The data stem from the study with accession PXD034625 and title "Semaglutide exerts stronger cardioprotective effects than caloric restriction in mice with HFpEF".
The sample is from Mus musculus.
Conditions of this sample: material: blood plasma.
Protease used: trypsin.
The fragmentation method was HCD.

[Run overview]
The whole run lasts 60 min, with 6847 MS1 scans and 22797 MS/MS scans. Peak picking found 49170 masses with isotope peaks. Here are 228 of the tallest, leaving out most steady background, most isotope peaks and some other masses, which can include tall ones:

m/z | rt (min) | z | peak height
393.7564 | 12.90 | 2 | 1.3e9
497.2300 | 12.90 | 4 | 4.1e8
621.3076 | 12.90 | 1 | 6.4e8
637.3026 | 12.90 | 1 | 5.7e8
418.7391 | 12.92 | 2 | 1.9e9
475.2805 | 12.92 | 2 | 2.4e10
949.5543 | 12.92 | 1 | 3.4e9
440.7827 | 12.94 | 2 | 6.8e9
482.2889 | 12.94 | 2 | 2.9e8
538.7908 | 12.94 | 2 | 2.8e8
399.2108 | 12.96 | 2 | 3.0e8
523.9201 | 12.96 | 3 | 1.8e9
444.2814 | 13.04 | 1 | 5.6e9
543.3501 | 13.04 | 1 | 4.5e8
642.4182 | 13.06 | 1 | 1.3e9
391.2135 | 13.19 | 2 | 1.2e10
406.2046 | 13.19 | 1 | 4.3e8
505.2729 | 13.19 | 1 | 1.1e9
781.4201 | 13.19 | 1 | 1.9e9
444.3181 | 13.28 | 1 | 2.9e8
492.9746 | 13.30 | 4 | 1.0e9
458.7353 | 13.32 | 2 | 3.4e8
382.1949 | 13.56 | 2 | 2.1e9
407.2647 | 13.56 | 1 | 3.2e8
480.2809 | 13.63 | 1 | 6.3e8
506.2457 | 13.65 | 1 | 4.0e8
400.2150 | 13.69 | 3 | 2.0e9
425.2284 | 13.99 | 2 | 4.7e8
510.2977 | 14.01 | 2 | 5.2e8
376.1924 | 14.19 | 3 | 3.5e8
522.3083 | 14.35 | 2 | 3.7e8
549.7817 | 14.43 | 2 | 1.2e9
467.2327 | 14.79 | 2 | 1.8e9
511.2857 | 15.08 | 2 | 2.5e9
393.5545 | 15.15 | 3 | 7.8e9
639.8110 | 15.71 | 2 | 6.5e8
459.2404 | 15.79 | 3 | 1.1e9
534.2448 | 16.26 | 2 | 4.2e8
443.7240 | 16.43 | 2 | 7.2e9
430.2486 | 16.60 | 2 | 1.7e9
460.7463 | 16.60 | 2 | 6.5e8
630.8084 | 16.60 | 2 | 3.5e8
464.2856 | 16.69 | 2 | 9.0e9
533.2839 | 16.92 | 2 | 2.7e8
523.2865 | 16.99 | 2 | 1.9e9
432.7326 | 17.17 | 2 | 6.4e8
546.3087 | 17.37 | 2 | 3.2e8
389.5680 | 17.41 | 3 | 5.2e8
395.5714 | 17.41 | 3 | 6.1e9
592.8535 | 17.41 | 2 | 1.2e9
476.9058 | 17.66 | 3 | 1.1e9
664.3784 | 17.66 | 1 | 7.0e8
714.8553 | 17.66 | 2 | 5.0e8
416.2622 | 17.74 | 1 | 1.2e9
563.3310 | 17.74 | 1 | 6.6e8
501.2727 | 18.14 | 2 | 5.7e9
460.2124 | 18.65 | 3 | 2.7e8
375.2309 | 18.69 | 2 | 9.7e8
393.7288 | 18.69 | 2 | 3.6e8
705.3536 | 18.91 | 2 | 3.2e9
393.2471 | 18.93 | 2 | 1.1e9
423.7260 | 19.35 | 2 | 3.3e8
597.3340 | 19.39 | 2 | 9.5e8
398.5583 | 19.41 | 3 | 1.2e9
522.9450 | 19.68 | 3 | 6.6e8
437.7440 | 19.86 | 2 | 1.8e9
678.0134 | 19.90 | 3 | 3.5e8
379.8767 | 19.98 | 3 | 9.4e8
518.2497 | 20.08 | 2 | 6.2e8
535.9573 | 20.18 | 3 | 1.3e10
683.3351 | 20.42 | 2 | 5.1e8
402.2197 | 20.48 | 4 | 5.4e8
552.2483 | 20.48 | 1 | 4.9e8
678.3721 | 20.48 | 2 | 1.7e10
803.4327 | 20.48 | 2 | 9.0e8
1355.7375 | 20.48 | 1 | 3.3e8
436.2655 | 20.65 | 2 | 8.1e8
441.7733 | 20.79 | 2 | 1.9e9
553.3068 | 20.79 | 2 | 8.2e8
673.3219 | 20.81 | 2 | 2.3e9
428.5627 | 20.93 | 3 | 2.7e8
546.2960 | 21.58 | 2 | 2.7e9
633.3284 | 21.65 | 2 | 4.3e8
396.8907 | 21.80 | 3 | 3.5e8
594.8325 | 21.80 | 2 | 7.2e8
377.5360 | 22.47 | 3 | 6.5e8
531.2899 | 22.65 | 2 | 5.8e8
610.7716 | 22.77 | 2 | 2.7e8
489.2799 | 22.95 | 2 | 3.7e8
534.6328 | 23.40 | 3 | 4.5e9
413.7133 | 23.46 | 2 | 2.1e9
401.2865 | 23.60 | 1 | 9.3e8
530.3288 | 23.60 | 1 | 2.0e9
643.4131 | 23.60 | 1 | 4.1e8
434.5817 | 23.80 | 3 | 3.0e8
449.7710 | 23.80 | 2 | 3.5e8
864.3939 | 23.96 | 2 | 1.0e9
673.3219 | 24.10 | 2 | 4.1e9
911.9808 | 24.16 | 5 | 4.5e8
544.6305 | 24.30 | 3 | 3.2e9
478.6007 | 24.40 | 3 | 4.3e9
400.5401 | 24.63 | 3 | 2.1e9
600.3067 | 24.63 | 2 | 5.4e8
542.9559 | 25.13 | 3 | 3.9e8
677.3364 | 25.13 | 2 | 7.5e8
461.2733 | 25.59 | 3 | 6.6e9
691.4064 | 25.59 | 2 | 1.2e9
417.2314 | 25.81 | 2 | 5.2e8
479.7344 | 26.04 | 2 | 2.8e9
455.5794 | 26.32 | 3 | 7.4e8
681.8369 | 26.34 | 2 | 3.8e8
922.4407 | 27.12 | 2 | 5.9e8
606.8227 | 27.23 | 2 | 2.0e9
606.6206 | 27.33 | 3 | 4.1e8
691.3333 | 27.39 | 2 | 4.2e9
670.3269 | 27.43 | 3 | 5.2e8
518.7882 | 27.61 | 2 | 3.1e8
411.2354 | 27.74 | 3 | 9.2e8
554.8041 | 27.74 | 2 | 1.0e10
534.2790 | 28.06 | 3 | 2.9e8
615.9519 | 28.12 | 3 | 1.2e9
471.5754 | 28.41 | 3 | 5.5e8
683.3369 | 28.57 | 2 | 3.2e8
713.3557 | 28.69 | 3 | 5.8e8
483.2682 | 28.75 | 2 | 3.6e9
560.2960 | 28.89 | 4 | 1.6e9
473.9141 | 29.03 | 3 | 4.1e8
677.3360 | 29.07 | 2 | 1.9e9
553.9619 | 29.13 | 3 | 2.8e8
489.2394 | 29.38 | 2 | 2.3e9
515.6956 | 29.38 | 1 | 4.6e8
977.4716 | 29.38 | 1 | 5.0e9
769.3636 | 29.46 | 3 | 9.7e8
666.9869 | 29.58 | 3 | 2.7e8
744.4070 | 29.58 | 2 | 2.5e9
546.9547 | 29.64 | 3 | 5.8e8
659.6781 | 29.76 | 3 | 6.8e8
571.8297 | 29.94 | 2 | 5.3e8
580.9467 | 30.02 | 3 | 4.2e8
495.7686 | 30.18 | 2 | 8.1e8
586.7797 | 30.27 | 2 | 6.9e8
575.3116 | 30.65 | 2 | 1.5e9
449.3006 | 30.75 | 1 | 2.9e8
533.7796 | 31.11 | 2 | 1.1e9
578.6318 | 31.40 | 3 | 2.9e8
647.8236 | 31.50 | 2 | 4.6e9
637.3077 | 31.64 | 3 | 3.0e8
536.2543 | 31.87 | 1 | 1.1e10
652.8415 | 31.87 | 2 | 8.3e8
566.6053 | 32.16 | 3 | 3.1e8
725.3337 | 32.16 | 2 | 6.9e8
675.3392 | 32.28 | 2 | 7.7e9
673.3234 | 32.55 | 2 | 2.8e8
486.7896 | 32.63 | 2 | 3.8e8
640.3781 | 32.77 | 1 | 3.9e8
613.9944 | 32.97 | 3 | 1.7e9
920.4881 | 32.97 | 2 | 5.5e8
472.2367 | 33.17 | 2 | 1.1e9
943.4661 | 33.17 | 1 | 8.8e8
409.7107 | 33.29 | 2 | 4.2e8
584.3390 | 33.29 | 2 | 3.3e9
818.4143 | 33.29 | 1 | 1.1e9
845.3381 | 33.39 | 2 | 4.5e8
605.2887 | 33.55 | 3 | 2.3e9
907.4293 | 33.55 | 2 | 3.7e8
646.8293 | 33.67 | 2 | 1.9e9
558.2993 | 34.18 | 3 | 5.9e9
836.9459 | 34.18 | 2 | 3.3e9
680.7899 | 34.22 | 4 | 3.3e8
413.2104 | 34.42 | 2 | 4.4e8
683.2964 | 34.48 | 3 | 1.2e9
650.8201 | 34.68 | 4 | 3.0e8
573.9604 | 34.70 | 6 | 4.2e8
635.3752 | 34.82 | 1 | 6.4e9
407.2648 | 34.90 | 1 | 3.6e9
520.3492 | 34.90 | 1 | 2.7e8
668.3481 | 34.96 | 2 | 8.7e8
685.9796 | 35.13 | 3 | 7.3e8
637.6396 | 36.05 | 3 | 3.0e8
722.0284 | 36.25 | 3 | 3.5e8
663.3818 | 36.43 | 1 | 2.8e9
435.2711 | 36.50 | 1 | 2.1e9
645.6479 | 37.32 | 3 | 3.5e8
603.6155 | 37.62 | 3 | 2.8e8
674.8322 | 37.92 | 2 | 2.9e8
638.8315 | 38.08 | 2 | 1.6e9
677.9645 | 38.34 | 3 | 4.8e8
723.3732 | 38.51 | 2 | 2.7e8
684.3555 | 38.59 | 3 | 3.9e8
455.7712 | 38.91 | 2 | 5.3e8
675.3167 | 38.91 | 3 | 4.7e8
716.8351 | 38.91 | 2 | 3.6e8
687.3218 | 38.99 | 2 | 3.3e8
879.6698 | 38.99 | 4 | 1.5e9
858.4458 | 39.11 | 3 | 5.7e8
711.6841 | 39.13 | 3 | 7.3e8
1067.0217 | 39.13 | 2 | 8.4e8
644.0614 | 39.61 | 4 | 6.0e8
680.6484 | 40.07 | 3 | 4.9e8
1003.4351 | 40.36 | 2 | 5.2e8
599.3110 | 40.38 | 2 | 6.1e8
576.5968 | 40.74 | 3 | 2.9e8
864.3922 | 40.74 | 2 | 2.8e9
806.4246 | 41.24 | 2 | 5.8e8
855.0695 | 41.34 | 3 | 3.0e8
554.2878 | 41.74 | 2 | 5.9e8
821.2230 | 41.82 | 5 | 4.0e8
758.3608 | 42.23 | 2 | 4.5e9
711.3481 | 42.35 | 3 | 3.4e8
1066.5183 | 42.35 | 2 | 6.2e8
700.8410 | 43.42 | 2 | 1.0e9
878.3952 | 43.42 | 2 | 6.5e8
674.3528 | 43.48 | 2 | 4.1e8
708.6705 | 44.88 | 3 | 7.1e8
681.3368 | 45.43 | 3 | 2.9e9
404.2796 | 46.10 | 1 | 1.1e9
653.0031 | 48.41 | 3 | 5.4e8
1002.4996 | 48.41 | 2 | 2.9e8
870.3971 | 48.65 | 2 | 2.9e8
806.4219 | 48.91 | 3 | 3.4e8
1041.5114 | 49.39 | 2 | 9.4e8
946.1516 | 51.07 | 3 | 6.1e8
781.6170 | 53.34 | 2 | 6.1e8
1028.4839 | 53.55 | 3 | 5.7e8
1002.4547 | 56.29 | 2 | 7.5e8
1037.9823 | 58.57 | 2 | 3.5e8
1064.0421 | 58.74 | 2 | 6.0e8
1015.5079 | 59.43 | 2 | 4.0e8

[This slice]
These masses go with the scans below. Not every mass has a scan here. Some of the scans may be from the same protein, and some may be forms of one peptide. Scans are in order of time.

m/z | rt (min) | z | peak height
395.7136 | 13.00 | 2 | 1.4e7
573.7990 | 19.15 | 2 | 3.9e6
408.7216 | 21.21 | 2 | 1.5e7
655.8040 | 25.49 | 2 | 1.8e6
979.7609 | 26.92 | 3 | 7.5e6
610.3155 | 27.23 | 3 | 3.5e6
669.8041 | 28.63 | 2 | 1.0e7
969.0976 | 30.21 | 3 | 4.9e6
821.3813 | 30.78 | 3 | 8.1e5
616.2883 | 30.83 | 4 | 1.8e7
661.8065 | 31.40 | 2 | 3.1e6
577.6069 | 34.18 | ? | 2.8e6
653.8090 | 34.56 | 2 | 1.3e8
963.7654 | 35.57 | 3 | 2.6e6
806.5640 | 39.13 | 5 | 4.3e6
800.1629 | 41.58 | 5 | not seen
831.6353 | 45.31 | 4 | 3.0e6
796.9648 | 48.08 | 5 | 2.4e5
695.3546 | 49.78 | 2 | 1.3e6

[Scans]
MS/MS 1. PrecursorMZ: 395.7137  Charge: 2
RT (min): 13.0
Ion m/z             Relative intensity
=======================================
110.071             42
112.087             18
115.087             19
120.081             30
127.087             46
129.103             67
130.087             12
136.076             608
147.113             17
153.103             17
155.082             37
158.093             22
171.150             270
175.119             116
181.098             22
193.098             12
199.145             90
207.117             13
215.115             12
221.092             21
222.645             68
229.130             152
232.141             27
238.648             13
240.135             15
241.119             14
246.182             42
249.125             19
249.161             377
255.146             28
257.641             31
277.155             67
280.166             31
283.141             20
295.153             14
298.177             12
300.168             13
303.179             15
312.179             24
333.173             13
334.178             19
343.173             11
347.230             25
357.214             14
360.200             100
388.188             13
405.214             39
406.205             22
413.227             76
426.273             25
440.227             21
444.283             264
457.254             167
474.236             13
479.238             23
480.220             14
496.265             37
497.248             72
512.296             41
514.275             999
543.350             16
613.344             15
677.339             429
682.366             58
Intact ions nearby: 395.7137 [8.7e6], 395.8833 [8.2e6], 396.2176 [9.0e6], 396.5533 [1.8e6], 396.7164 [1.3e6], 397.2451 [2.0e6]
Candidate: IYGPGAGR, probability 99%
From: CD5 antigen-like (Cd5l, Q9QWK4)
Peak annotations:
y6 514.275
immonium Y 136.076
y7 677.339
a2 249.161
y5 457.254
y5^2+ 229.130
y1 175.119
y4 360.200
y6-NH3 497.248
b2 277.155
int(GP-CO) 127.087
int(GP) 155.082
y6^2+ 257.641
y2 232.141
y1-NH3 158.093
y5-NH3 440.227
int(YG) 221.092
int(GPGA) 283.141
y6-NH3^2+ 249.125
b3 334.178
immonium R-NH3 112.087
y3 303.179
int(YG-CO) 193.098
y2-NH3 215.115
y4-NH3 343.173

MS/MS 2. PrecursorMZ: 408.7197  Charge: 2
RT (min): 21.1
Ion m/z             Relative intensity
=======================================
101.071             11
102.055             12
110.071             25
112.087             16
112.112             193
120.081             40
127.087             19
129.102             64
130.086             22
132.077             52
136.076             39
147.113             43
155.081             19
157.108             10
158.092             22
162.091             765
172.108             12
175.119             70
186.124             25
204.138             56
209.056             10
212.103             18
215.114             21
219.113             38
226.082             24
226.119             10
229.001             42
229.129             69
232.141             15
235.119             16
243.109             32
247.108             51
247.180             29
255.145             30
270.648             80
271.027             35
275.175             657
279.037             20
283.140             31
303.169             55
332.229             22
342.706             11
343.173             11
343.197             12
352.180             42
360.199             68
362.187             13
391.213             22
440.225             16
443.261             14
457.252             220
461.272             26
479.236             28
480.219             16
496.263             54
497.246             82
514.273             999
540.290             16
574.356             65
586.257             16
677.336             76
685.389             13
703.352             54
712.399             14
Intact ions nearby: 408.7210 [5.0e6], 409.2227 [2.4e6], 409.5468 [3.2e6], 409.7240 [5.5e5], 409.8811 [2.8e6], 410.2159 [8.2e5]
Candidate: not identified

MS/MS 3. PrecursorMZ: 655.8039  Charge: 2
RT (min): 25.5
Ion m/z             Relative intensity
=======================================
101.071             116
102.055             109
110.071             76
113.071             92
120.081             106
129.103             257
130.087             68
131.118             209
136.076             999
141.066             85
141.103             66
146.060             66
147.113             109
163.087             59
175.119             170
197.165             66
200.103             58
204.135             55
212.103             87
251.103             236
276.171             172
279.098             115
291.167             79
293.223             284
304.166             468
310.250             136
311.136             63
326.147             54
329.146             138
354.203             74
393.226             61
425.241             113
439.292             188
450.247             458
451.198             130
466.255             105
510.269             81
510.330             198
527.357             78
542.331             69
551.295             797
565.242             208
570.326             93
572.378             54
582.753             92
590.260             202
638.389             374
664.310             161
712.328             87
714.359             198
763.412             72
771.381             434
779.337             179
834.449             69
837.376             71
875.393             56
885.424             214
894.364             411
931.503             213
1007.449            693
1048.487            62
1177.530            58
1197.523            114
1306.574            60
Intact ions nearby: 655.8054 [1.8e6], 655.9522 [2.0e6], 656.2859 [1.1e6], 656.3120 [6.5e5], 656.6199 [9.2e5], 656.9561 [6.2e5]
Candidate: IW(kyn)LDDVNC(cam)SGK, probability 90%
From: CD5 antigen-like (Cd5l, Q9QWK4)
Peak annotations:
y9 1007.449
b2 304.166
y8 894.364
y1-H2O 129.103
y5 565.242
y10-H2O^2+ 590.260
y7 779.337
a2 276.171
y6 664.310
int(DVN) 329.146
y4 451.198
y10 1197.523
y1 147.113
y3 291.167
y1-NH3 130.087
y2 204.135

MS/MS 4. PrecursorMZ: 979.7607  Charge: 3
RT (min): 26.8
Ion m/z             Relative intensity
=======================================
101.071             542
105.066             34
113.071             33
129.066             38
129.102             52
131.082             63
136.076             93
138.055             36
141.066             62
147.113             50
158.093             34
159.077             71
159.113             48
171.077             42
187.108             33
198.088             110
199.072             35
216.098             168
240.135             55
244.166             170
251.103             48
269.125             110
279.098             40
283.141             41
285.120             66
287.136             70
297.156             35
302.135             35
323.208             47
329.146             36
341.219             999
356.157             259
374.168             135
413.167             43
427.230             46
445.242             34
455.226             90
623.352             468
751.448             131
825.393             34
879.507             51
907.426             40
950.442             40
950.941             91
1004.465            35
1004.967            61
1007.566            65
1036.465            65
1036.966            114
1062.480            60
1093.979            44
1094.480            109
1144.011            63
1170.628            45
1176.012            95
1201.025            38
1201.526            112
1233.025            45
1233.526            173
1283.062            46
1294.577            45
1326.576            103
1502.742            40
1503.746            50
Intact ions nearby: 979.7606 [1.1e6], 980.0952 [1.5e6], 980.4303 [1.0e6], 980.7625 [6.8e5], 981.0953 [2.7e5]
Candidate: ASQSVDYDGDSYM(ox)NW(diox)YQQKPGQPPK, probability 90%
From: Ig kappa chain V-III region PC 7183 (P01666)
Peak annotations:
y3 341.219
immonium Q 101.071
y6 623.352
b4-H2O 356.157
y2 244.166
int(SQ) 216.098
b4 374.168
y7 751.448
y17^2+ 13C 1036.966
int(SQ-H2O) 198.088
b3-H2O 269.125
y18^2+ 13C 1094.480
immonium Y 136.076
y15^2+ 13C 950.941
b5-H2O 455.226
b2 159.077
b3 287.136
y9 1007.566
y17^2+ 1036.465
a2 131.082
b2-H2O 141.066
y17-CH4SO^2+ 13C 1004.967
y1-H2O 129.102
y8 879.507
y1 147.113
y12 13C 1503.746
int(SV-CO) 159.113
int(SY) 251.103
y3-H2O 323.208
y20^2+ 1233.025
y10 1170.628
y18^2+ 1093.979
int(PGQ) 283.141
y15^2+ 950.442
y12 1502.742
int(DY) 279.098
y20-CH4SO^2+ 1201.025
y17-CH4SO^2+ 1004.465
int(SVD) 302.135
y13^2+ 825.393
int(SV) 187.108

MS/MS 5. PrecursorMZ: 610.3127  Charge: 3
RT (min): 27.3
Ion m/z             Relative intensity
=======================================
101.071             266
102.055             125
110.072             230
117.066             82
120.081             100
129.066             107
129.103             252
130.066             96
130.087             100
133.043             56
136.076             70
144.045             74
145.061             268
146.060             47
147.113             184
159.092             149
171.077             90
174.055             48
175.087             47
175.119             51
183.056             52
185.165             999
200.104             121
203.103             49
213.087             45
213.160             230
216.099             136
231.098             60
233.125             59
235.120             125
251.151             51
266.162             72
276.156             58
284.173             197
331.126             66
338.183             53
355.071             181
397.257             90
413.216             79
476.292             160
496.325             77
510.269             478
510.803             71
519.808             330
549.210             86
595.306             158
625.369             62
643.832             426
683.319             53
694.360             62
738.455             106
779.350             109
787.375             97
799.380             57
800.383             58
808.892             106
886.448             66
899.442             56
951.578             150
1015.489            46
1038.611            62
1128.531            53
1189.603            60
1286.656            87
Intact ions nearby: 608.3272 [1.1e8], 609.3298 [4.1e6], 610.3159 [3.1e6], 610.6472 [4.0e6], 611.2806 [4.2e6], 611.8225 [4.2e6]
Candidate: LVGGDTPC(triox)SGRLEVLHK, probability 90%
From: CD5 antigen-like (Cd5l, Q9QWK4)
Peak annotations:
a2 185.165
y11^2+ 643.832
y9^2+ 519.808
int(SG) 145.061
y1-H2O 129.103
immonium H 110.072
b2 213.160
y2 284.173
y1 147.113
y8^2+ 476.292
y10^2+ 595.306
y8 951.578
immonium E 102.055
y6 738.455
y15^2+ 808.892
y1-NH3 130.087
y3 397.257
y11 1286.656
int(PC(triox)SGR) 549.210
int(SG-CO) 117.066
y4 496.325
y2-H2O 266.162
y9-H2O^2+ 510.803
int(GGDT) 331.126
y12^2+ 694.360
y9 1038.611
y5 625.369
y10 1189.603
y15-NH3^2+ 800.383
int(LH) 251.151

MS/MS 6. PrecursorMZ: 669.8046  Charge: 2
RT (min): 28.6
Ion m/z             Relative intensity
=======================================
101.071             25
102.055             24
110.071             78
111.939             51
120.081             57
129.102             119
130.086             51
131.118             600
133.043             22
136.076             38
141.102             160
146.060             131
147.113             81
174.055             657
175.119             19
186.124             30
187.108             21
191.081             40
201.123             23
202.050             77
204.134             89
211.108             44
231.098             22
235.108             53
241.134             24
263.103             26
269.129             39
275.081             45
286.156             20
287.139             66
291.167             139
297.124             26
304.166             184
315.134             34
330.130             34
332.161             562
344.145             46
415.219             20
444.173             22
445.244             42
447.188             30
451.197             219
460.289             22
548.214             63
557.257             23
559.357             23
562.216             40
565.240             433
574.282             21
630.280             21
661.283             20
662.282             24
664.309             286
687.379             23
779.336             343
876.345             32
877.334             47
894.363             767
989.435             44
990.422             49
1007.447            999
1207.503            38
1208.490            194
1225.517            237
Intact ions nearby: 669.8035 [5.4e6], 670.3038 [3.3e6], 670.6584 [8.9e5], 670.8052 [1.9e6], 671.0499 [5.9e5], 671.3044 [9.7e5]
Compared with scan 3, the neutral mass is about 28.00 Da heavier. Recurring here: scan 3's y2, y3, y4, y5, y6, y7, y8 and y9. Shifted by that mass: that scan's b2 to 332.161, y10 to 1225.517.
Candidate: IW(diox)LDDVNC(cam)SGK, probability 90%
From: CD5 antigen-like (Cd5l, Q9QWK4)
Peak annotations:
y9 1007.447
y8 894.363
b2 332.161
y5 565.240
y7 779.336
y6 664.309
y10 1225.517
y4 451.197
y10-NH3 1208.490
a2 304.166
y3 291.167
y1-H2O 129.102
y2 204.134
y1 147.113
y5-NH3 548.214
y1-NH3 130.086
y9-NH3 990.422
y8-NH3 877.334
int(LDD) 344.145
int(NC(cam)) 275.081
y9-H2O 989.435
b3 445.244
int(W(diox)LDD) 562.216
y10-H2O 1207.503
int(DDV) 330.130
y8-H2O 876.345
int(W(diox)LD) 447.188
y2-H2O 186.124
int(DDVN) 444.173
immonium C(cam) 133.043
y2-NH3 187.108

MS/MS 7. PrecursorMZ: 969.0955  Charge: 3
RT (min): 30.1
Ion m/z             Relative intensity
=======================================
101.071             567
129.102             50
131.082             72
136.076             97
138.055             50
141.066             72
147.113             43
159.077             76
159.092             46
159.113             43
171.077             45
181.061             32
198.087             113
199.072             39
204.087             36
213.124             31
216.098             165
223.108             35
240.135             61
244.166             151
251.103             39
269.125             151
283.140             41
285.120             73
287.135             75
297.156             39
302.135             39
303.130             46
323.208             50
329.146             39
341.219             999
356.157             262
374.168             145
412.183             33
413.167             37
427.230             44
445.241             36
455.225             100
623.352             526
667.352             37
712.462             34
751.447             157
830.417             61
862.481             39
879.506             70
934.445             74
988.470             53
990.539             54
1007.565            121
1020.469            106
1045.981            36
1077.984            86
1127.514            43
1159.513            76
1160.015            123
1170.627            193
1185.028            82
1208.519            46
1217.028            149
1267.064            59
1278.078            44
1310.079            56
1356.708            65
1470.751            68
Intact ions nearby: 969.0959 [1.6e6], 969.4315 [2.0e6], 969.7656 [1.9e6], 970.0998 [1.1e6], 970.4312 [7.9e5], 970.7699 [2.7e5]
Against scan 4, the neutral mass is about 32.00 Da lighter. Shared peaks include scan 4's y1, y2, y3, y6, y7, y8, y9 and y10. Shifted by that mass, divided by the ion's charge: scan 4's y12 to 1470.751, y15^2+ to 934.445, y17^2+ to 1020.469, y18^2+ to 1077.984, y20^2+ to 1217.028.
Candidate: ASQSVDYDGDSYM(ox)NWYQQKPGQPPK, probability 99%
From: Ig kappa chain V-III region PC 7183 (P01666)
Peak annotations:
y3 341.219
immonium Q 101.071
y6 623.352
b4-H2O 356.157
y10 1170.627
int(SQ) 216.098
y7 751.447
y2 244.166
b3-H2O 269.125
y20^2+ 1217.028
b4 374.168
y19^2+ 13C 1160.015
y9 1007.565
int(SQ-H2O) 198.087
y17^2+ 1020.469
b5-H2O 455.225
immonium Y 136.076
y18^2+ 1077.984
y20-CH4SO^2+ 1185.028
y19^2+ 1159.513
b2 159.077
b3 287.135
y15^2+ 934.445
int(SQS-H2O) 285.120
a2 131.082
b2-H2O 141.066
y8 879.506
y12 1470.751
y11 1356.708
y22^2+ 1310.079
y9-NH3 990.539
y17-CH4SO^2+ 988.470
y3-H2O 323.208
y1-H2O 129.102
immonium W 159.092
int(SQS) 303.130
y20-NH3^2+ 1208.519
y22-CH4SO^2+ 1278.078
y1 147.113
y19-CH4SO^2+ 1127.514
int(PGQ) 283.140
y8-NH3 862.481
int(SVD) 302.135
int(SY) 251.103
y18-CH4SO^2+ 1045.981
int(SY-CO) 223.108

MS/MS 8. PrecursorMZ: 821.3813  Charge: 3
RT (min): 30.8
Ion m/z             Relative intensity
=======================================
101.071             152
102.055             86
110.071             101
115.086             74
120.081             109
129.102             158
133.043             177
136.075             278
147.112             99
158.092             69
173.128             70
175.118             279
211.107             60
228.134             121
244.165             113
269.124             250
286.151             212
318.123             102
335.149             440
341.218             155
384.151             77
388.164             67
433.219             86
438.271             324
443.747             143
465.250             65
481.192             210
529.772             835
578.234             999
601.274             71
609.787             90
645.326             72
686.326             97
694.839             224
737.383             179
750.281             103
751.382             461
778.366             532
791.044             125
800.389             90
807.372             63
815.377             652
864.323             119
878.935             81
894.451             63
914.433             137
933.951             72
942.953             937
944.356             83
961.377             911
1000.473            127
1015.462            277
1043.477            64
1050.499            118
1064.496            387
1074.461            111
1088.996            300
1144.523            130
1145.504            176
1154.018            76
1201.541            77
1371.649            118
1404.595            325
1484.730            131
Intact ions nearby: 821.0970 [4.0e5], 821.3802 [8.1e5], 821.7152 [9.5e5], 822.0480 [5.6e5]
Candidate: ERFPSLRGDC(cam)VALPNGDGGEC(cam)R, probability 99%
From: HMW kininogen-II (Kng2, Q6S9I3)
Peak annotations:
y5 578.234
b17^2+ 942.953
y9 961.377
b9^2+ 529.772
precursor-H2O^3+ 815.377
y21^3+ 778.366
b13^2+ 751.382
y2 335.149
b20^2+ 1064.496
y13 1404.595
y20^2+ 1088.996
y1 175.118
y19^2+ 1015.462
b2-NH3 269.124
b12^2+ 694.839
b2 286.151
y9^2+ 481.192
immonium C(cam) 133.043
y11 1145.504
b7^2+ 443.747
b13-NH3 1484.730
y8 864.323
b12-NH3 1371.649
y10 1074.461
immonium F 120.081
y7 750.281
y2-NH3 318.123
b12-NH3^2+ 686.326
b10^2+ 609.787
b3 433.219
a1 102.055
y9-NH3 944.356
b10-NH3 1201.541
int(PNGD) 384.151
b17-H2O^2+ 933.951
b10-NH3^2+ 601.274
y1-NH3 158.092

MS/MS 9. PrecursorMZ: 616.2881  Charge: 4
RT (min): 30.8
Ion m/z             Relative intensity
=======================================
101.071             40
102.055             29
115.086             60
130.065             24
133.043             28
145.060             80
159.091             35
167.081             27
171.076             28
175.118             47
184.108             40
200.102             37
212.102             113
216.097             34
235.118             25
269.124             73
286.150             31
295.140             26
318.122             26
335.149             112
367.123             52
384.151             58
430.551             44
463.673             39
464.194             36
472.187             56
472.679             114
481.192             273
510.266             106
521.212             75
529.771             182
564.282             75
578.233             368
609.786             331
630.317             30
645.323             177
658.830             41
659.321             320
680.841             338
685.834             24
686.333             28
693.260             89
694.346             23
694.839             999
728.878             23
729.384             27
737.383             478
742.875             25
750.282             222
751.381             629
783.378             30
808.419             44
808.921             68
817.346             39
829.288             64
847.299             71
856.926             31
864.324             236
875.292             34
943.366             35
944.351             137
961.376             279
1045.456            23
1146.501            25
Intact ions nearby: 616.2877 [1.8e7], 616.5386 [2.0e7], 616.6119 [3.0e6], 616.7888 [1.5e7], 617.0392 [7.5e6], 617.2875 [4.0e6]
The same neutral mass as scan 8, at another charge and at about the same time. Recurring here: scan 8's b13^2+, y1, y2, y5, y7, y8, y9 and y9^2+.
Candidate: ERFPSLRGDC(cam)VALPNGDGGEC(cam)R, probability 99%
From: HMW kininogen-II (Kng2, Q6S9I3)
Peak annotations:
b12^2+ 694.839
b13^2+ 751.381
y5 578.233
b10^2+ 609.786
b11^2+ 659.321
y9 961.376
y9^2+ 481.192
y8 864.324
y7 750.282
b9^2+ 529.771
y9-NH3 944.351
y9-NH3^2+ 472.679
int(PN) 212.102
y2 335.149
y6 693.260
y4 521.212
b2-NH3 269.124
y8-NH3 847.299
int(PNGD) 384.151
y9-H2O^2+ 472.187
y1 175.118
int(PN-CO) 184.108
y3 464.194
y9-H2O 943.366
b2 286.150
b15^2+ 856.926
a1 102.055
immonium C(cam) 133.043
b12-H2O^2+ 13C 686.333
y2-NH3 318.122
b12-H2O^2+ 685.834

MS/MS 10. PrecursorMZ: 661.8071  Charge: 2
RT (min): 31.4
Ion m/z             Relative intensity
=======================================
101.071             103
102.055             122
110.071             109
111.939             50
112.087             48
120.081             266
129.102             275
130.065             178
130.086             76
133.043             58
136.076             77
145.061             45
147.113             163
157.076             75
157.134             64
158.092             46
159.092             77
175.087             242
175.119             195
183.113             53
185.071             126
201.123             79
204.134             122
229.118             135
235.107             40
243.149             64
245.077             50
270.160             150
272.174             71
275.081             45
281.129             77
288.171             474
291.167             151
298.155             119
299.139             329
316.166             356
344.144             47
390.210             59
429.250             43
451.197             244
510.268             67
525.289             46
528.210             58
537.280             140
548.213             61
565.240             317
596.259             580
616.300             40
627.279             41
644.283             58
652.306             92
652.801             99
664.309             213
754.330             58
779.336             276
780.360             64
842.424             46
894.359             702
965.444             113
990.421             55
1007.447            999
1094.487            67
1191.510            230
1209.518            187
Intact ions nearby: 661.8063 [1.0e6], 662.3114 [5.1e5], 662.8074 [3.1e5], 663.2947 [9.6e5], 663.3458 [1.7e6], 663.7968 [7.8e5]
Compared with scan 3, this peptide measures about 12.01 Da heavier. Shared peaks include that scan's y2, y3, y4, y5, y6, y7, y8 and y9. Shifted by that mass: that scan's b2 to 316.166, y10 to 1209.518.
Candidate: IW(ox)LDDVNC(cam)SGK, probability 90%
From: CD5 antigen-like (Cd5l, Q9QWK4)
Peak annotations:
y9 1007.447
y8 894.359
y10-H2O^2+ 596.259
a2 288.171
b2 316.166
y5 565.240
y7 779.336
y1-H2O 129.102
y4 451.197
y10-H2O 1191.510
y6 664.309
y10 1209.518
y1 147.113
y3 291.167
int(LD) 229.118
y2 204.134
b2-H2O 298.155
precursor-H2O^2+ 652.801
int(LD-CO) 201.123
immonium W 159.092
y1-NH3 130.086
y5-NH3 548.213
immonium C(cam) 133.043
y9-NH3 990.421
int(LDD) 344.144
int(NC(cam)) 275.081
int(SG) 145.061
b3 429.250

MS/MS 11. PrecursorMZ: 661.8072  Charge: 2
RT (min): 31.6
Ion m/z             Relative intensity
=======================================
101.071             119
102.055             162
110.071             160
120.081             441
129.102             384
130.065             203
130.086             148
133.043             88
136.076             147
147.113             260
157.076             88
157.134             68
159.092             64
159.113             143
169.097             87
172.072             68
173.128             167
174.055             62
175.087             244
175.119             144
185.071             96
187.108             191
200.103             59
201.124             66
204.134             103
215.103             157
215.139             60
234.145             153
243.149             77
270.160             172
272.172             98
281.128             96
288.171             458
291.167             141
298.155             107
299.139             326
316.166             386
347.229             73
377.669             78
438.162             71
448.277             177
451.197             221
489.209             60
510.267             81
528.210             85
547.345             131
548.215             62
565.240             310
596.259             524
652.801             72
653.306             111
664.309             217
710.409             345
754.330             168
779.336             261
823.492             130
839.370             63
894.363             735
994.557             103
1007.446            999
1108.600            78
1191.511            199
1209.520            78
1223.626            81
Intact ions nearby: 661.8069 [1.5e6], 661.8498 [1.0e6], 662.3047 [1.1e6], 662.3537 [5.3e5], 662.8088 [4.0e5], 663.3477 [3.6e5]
Same precursor as scan 10 and at about the same time. Shared peaks include that scan's y3, y4, y5, y6, y7, y8, y9 and y10.
Candidate: IW(ox)LDDVNC(cam)SGK, probability 90%
From: CD5 antigen-like (Cd5l, Q9QWK4)
Peak annotations:
y9 1007.446
y8 894.363
y10-H2O^2+ 596.259
a2 288.171
b2 316.166
y1-H2O 129.102
y5 565.240
y7 779.336
y1 147.113
y4 451.197
y6 664.309
y10-H2O 1191.511
y2-NH3 187.108
int(DV) 215.103
y1-NH3 130.086
y3 291.167
precursor-H2O^2+ 13C 653.306
b2-H2O 298.155
y2 204.134
immonium C(cam) 133.043
y10 1209.520
precursor-H2O^2+ 652.801
immonium W 159.092
y5-NH3 548.215

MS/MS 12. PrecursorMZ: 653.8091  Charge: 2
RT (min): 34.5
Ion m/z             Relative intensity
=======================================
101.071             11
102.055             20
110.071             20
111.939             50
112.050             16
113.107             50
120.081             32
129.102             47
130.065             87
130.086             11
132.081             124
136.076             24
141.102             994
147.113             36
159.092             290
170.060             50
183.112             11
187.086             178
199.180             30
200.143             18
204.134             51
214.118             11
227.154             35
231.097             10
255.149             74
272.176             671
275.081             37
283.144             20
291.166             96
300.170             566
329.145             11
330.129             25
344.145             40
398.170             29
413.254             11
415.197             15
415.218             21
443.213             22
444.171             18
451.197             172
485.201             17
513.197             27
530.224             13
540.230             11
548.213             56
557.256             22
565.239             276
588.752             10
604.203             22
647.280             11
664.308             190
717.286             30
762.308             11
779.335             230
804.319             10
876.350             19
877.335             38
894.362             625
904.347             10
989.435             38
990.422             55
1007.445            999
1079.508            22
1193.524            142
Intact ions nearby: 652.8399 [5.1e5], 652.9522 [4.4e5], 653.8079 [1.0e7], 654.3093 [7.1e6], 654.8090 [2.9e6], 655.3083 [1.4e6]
Relative to scan 3, the neutral mass is about 3.99 Da lighter. Shared peaks include scan 3's y2, y3, y4, y5, y6, y7, y8 and y9. Shifted by that mass: that scan's b2 to 300.170, y10 to 1193.524.
Candidate: IWLDDVNC(cam)SGK, probability 99%
From: CD5 antigen-like (Cd5l, Q9QWK4)
Peak annotations:
y9 1007.445
a2 272.176
y8 894.362
b2 300.170
immonium W 159.092
y5 565.239
y7 779.335
y6 664.308
y4 451.197
y10 1193.524
y3 291.166
y5-NH3 548.213
y9-NH3 990.422
y2 204.134
y1-H2O 129.102
int(LDD) 344.145
y9-H2O 989.435
y8-NH3 877.335
int(NC(cam)) 275.081
y1 147.113
int(DDV) 330.129
int(LDDV) 443.213
y8-H2O 876.350
int(DDVN) 444.171
int(WLD) 415.197
int(WLDD) 530.224
int(VN) 214.118
b3 413.254
y1-NH3 130.086
int(DVN) 329.145
y6-NH3 647.280
y7-NH3 762.308
y10-NH3^2+ 588.752

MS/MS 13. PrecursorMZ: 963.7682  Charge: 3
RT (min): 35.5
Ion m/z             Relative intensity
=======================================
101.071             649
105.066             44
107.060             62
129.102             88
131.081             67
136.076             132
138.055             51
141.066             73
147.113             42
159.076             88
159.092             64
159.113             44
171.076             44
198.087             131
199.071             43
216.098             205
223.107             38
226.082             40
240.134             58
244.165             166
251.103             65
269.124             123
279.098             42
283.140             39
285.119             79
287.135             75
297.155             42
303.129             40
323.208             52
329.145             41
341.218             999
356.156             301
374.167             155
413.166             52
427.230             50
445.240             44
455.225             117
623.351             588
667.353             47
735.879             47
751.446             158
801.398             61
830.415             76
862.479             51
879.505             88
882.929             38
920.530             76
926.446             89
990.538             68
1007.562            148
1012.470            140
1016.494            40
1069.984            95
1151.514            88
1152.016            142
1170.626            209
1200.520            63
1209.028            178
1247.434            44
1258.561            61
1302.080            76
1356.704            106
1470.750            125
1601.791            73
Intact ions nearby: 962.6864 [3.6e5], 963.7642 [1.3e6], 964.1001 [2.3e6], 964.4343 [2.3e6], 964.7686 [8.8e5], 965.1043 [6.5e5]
Against scan 7, the neutral mass is about 15.98 Da lighter. Shared peaks include scan 7's y3, y6, y7, y8, y9, y10, y11 and y12. Moved by the same mass, divided by the ion's charge: scan 7's y15^2+ to 926.446, y17^2+ to 1012.470, y18^2+ to 1069.984, y19^2+ to 1151.514, y20^2+ to 1209.028.
Candidate: ASQSVDYDGDSYMNWYQQKPGQPPK, probability 99%
From: Ig kappa chain V-III region PC 7183 (P01666)
Peak annotations:
y3 341.218
immonium Q 101.071
y6 623.351
b4-H2O 356.156
y10 1170.626
int(SQ) 216.098
y20^2+ 1209.028
y2 244.165
y7 751.446
b4 374.167
y9 1007.562
y19^2+ 13C 1152.016
y17^2+ 1012.470
immonium Y 136.076
int(SQ-H2O) 198.087
y12 1470.750
b3-H2O 269.124
b5-H2O 455.225
y11 1356.704
y18^2+ 1069.984
y15^2+ 926.446
y1-H2O 129.102
y19^2+ 1151.514
b2 159.076
y8 879.505
int(SQS-H2O) 285.119
y22^2+ 1302.080
b3 287.135
b2-H2O 141.066
y13 1601.791
y9-NH3 990.538
a2 131.081
int(SY) 251.103
immonium W 159.092
y20-NH3^2+ 1200.520
y13^2+ 801.398
y21^2+ 1258.561
y3-H2O 323.208
y8-NH3 862.479
y12^2+ 735.879
int(DY) 279.098
y1 147.113
int(SQS) 303.129
int(PGQ) 283.140
y14^2+ 882.929
int(SY-CO) 223.107

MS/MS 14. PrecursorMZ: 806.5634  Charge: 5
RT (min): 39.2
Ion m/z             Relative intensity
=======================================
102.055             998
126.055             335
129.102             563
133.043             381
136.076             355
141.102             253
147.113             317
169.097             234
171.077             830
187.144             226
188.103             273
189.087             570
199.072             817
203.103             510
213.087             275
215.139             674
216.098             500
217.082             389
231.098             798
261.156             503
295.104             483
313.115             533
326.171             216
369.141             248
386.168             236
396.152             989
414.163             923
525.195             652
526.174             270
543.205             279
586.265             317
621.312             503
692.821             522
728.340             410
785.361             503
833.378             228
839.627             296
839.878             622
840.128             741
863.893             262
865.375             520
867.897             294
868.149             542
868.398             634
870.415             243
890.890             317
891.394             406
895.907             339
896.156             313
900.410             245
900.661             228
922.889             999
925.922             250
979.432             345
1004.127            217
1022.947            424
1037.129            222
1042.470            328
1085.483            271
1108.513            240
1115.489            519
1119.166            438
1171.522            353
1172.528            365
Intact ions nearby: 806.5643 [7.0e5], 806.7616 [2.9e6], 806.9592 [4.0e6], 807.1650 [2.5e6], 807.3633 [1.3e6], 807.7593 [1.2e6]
Candidate: ESNTELTEDC(cam)EIKHLGQSLDC(cam)NANVYM(ox)RPW(diox)ENK, probability 75%; ESNTELTEDC(cam)EIKHLGQSLDC(cam)NANVYMRP(ox)W(diox)ENK, probability 10%
The peaks do not settle the modification site.
From: HMW kininogen-II (Kng2, Q6S9I3)
Peak annotations (first sequence):
y14^2+ 922.889
a1 102.055
b4-H2O 414.163
b2-H2O 199.072
int(TE) 231.098
int(LT) 215.139
a2 189.087
y1-H2O 129.102
b3-H2O 313.115
y10^2+ 692.821
y13^2+ 865.375
y18^2+ 1115.489
int(TE-CO) 203.103
y12^2+ 785.361
y2 261.156
int(NT) 216.098
y27^3+ 1119.166
y16^2+ 1022.947
y11^2+ 728.340
y14-CH4SO^2+ 13C 891.394
b2 217.082
immonium C(cam) 133.043
y8 13C 1172.528
immonium Y 136.076
y8 1171.522
y15^2+ 979.432
y25^3+ 1042.470
y1 147.113
y8^2+ 586.265
y14-CH4SO^2+ 890.890
b5-H2O 543.205
int(TE-H2O) 213.087
int(NT-CO) 188.103
y26^3+ 1085.483
b15^2+ 900.410
y13-CH4SO^2+ 833.378
int(LT-CO) 187.144
y24^3+ 1004.127

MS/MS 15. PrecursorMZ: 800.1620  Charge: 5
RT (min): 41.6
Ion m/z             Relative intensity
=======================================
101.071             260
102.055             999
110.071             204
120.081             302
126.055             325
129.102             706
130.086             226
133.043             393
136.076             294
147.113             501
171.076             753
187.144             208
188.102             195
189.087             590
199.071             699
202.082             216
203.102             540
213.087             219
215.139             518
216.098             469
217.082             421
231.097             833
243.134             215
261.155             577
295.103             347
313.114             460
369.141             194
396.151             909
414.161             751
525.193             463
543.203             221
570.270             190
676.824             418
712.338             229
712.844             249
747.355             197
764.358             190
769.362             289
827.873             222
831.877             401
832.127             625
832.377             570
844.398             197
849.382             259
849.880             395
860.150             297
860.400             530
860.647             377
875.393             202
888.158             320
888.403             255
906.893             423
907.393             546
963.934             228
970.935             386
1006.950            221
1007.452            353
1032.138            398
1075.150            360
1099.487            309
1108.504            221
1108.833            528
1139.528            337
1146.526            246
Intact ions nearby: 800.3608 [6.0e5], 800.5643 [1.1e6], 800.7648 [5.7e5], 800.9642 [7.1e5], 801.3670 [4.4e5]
Candidate: ESNTELTEDC(cam)EIKHLGQSLDC(cam)NANVYM(ox)RPWENK, probability 90%
From: HMW kininogen-II (Kng2, Q6S9I3)
Peak annotations:
a1 102.055
b4-H2O 414.161
y1-H2O 129.102
b2-H2O 199.071
a2 189.087
y2 261.155
y14^2+ 13C 907.393
y27^3+ 13C 1108.833
y1 147.113
b3-H2O 313.114
y14^2+ 906.893
b2 217.082
y10^2+ 676.824
y13^2+ 13C 849.880
immonium C(cam) 133.043
y16^2+ 13C 1007.452
y8 1139.528
y18^2+ 1099.487
immonium Y 136.076
y12^2+ 769.362
immonium Q 101.071
y13^2+ 849.382
y11^2+ 13C 712.844
y11^2+ 712.338
y1-NH3 130.086
y16^2+ 1006.950
b5-H2O 543.203
y27^3+ 1108.504
immonium H 110.071
y8^2+ 570.270

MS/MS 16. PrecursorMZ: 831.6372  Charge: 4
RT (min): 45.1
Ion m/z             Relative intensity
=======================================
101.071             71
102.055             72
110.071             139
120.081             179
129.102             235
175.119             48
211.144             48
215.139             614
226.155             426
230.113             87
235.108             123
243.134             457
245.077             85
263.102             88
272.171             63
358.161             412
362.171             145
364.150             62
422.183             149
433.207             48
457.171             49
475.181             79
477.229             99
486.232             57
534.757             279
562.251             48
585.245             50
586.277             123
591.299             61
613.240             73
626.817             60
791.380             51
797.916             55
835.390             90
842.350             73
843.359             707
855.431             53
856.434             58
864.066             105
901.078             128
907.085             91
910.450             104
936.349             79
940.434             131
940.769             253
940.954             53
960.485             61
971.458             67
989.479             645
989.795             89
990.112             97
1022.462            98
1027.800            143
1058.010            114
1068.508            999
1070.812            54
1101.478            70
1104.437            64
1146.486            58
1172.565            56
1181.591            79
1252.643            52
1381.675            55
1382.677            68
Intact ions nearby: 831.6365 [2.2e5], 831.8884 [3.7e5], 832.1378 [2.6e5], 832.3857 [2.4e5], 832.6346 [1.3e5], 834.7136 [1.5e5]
Candidate: IEDFTQSC(cam)DLHPGDDLVEALPKPC(cam)PGC(cam)PR, probability 99%
From: HMW kininogen-II (Kng2, Q6S9I3)
Peak annotations:
y9 1068.508
y7 843.359
y18^2+ 989.479
a2 215.139
b2 243.134
int(PK) 226.155
b3 358.161
y9^2+ 534.757
y25^3+ 13C 940.769
immonium F 120.081
y7^2+ 422.183
y27^3+ 1027.800
immonium H 110.071
y25^3+ 940.434
y5 586.277
int(DF-CO) 235.108
y19^2+ 1058.010
y23^3+ 864.066
int(DF) 263.102
int(TQ) 230.113
int(ED) 245.077
y10 1181.591
immonium E 102.055
immonium Q 101.071
y12 13C 1382.677
y8 971.458
y2 272.171
int(DFT) 364.150
y10^2+ 591.299
y11^2+ 626.817
y8^2+ 486.232
y12 1381.675
y28^3+ 1070.812
y17^2+ 940.954
int(LP) 211.144
y1 175.119

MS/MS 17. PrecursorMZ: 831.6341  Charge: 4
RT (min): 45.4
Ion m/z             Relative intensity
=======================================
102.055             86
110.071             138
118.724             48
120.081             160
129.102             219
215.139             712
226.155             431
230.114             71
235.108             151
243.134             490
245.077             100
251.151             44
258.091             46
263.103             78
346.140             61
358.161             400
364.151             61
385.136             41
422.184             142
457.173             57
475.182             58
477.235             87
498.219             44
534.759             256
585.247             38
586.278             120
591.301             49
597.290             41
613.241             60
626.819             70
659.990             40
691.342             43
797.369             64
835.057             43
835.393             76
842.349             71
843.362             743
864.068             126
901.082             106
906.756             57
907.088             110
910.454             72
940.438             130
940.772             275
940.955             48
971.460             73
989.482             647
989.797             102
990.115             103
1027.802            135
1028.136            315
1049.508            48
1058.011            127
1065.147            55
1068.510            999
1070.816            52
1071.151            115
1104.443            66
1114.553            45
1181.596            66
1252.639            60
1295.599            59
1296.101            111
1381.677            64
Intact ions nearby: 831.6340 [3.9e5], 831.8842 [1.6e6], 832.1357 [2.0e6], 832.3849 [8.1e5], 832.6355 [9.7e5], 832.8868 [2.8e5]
The same precursor as scan 16 and at about the same time. The peaks in common include scan 16's y12, y17^2+, y18^2+, y19^2+, y23^3+, y25^3+, y27^3+ and y28^3+.
Candidate: IEDFTQSC(cam)DLHPGDDLVEALPKPC(cam)PGC(cam)PR, probability 99%
From: HMW kininogen-II (Kng2, Q6S9I3)
Peak annotations:
y9 1068.510
y7 843.362
a2 215.139
y18^2+ 989.482
b2 243.134
int(PK) 226.155
b3 358.161
y27^3+ 13C 1028.136
y25^3+ 13C 940.772
y9^2+ 534.759
immonium F 120.081
int(DF-CO) 235.108
y7^2+ 422.184
immonium H 110.071
y27^3+ 1027.802
y25^3+ 940.438
y19^2+ 1058.011
y23^3+ 864.068
y5 586.278
y28^3+ 13C 1071.151
y23^2+ 13C 1296.101
y24^3+ 13C 907.088
int(ED) 245.077
immonium E 102.055
int(DF) 263.103
y22^3+ 13C 835.393
y8 971.460
int(TQ) 230.114
y11^2+ 626.819
y10 1181.596
y12 1381.677
int(DFT) 364.151
int(DFT-H2O) 346.140
y11 1252.639
y23^2+ 1295.599
y24^3+ 906.756
y28^3+ 1070.816
y10^2+ 591.301
y17^2+ 940.955
int(PC(cam)) 258.091
y20^2+ 1114.553
int(PGDDL) 498.219
int(LH) 251.151
y22^3+ 835.057
y12^2+ 691.342
int(PGDD) 385.136
int(PGDDLV) 597.290
y18^3+ 659.990

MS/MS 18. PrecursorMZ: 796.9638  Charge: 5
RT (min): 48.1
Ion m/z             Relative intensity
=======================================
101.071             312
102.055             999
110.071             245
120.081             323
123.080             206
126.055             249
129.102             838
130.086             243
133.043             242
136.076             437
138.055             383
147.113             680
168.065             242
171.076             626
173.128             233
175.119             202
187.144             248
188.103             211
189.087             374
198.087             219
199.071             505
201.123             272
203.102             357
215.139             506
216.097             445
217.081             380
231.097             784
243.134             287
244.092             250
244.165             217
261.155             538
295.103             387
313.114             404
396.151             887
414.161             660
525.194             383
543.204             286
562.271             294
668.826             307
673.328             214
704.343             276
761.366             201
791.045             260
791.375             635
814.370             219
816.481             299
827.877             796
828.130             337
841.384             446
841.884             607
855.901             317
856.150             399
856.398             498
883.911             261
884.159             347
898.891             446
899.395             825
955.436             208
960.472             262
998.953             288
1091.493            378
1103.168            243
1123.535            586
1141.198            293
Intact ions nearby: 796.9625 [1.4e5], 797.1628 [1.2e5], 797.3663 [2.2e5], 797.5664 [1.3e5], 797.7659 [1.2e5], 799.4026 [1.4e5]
Relative to scan 15, the neutral mass is about 15.99 Da lighter. The peaks in common include scan 15's b2, y1 and y2. Shifted by that mass, divided by the ion's charge: that scan's y8 to 1123.535, y8^2+ to 562.271, y10^2+ to 668.826, y11^2+ to 704.343, y12^2+ to 761.366.
Candidate: ESNTELTEDC(cam)EIKHLGQSLDC(cam)NANVYMRPWENK, probability 90%
From: HMW kininogen-II (Kng2, Q6S9I3)
Peak annotations:
a1 102.055
y1-H2O 129.102
y14^2+ 13C 899.395
y1 147.113
b4-H2O 414.161
y13^2+ 13C 841.884
y8 1123.535
y2 261.155
b2-H2O 199.071
y14^2+ 898.891
y13^2+ 841.384
immonium Y 136.076
b3-H2O 313.114
b2 217.081
y18^2+ 1091.493
a2 189.087
immonium Q 101.071
y10^2+ 668.826
y8^2+ 562.271
y16^2+ 998.953
b5-H2O 543.204
y11^2+ 704.343
y7 960.472
immonium H 110.071
y1-NH3 130.086
y27^3+ 1103.168
immonium C(cam) 133.043
y5 673.328
y15^2+ 955.436
y12^2+ 761.366

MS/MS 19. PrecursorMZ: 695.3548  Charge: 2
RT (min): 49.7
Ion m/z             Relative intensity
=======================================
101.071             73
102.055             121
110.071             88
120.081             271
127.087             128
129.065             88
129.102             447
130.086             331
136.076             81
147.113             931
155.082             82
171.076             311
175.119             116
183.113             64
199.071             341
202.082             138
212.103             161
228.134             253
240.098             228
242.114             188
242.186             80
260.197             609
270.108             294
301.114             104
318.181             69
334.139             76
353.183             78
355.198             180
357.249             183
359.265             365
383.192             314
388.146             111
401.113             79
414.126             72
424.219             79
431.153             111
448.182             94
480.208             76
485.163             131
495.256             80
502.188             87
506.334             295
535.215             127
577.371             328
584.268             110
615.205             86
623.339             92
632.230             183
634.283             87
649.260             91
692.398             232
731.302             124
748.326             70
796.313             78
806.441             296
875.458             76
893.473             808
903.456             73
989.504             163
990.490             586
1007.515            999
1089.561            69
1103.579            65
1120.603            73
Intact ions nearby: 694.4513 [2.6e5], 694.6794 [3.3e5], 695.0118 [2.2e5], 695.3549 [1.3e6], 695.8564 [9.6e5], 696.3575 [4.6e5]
Candidate: not identified

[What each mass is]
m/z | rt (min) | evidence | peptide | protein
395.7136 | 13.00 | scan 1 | IYGPGAGR | Cd5l
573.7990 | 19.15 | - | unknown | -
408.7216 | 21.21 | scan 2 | unknown | -
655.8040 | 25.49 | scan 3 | IW(kyn)LDDVNC(cam)SGK | Cd5l
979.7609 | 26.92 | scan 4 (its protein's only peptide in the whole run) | ASQSVDYDGDSYM(ox)NW(diox)YQQKPGQPPK | Ig kappa chain V-III region PC 7183 (P01666) (rests on one peptide)
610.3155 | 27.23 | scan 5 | LVGGDTPC(triox)SGRLEVLHK | Cd5l
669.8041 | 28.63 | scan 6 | IW(diox)LDDVNC(cam)SGK | Cd5l
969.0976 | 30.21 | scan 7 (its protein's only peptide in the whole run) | ASQSVDYDGDSYM(ox)NWYQQKPGQPPK | Ig kappa chain V-III region PC 7183 (P01666) (rests on one peptide)
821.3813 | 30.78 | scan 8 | ERFPSLRGDC(cam)VALPNGDGGEC(cam)R | Kng2
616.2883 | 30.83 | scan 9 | ERFPSLRGDC(cam)VALPNGDGGEC(cam)R | Kng2
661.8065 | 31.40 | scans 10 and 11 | IW(ox)LDDVNC(cam)SGK | Cd5l
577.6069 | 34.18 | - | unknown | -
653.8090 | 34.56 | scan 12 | IWLDDVNC(cam)SGK | Cd5l
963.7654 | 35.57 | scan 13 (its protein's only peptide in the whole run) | ASQSVDYDGDSYMNWYQQKPGQPPK | Ig kappa chain V-III region PC 7183 (P01666) (rests on one peptide)
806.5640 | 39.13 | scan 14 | ESNTELTEDC(cam)EIKHLGQSLDC(cam)NANVYM(ox)RPW(diox)ENK (site uncertain) | Kng2
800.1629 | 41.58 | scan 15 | ESNTELTEDC(cam)EIKHLGQSLDC(cam)NANVYM(ox)RPWENK | Kng2
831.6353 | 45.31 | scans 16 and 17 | IEDFTQSC(cam)DLHPGDDLVEALPKPC(cam)PGC(cam)PR | Kng2
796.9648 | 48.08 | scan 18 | ESNTELTEDC(cam)EIKHLGQSLDC(cam)NANVYMRPWENK | Kng2
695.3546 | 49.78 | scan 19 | unknown | -

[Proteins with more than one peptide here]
- Scans 1, 3, 5, 6, 10, 11 and 12: 3 peptides of CD5 antigen-like (Cd5l, Q9QWK4). These scans cover residues 248-264 and 302-320 of its 352 residues.
- Scans 8, 9, 14, 15, 16, 17 and 18: 3 peptides of HMW kininogen-II (Kng2, Q6S9I3). These scans cover residues 208-229, 240-268 and 330-362 of its 644 residues.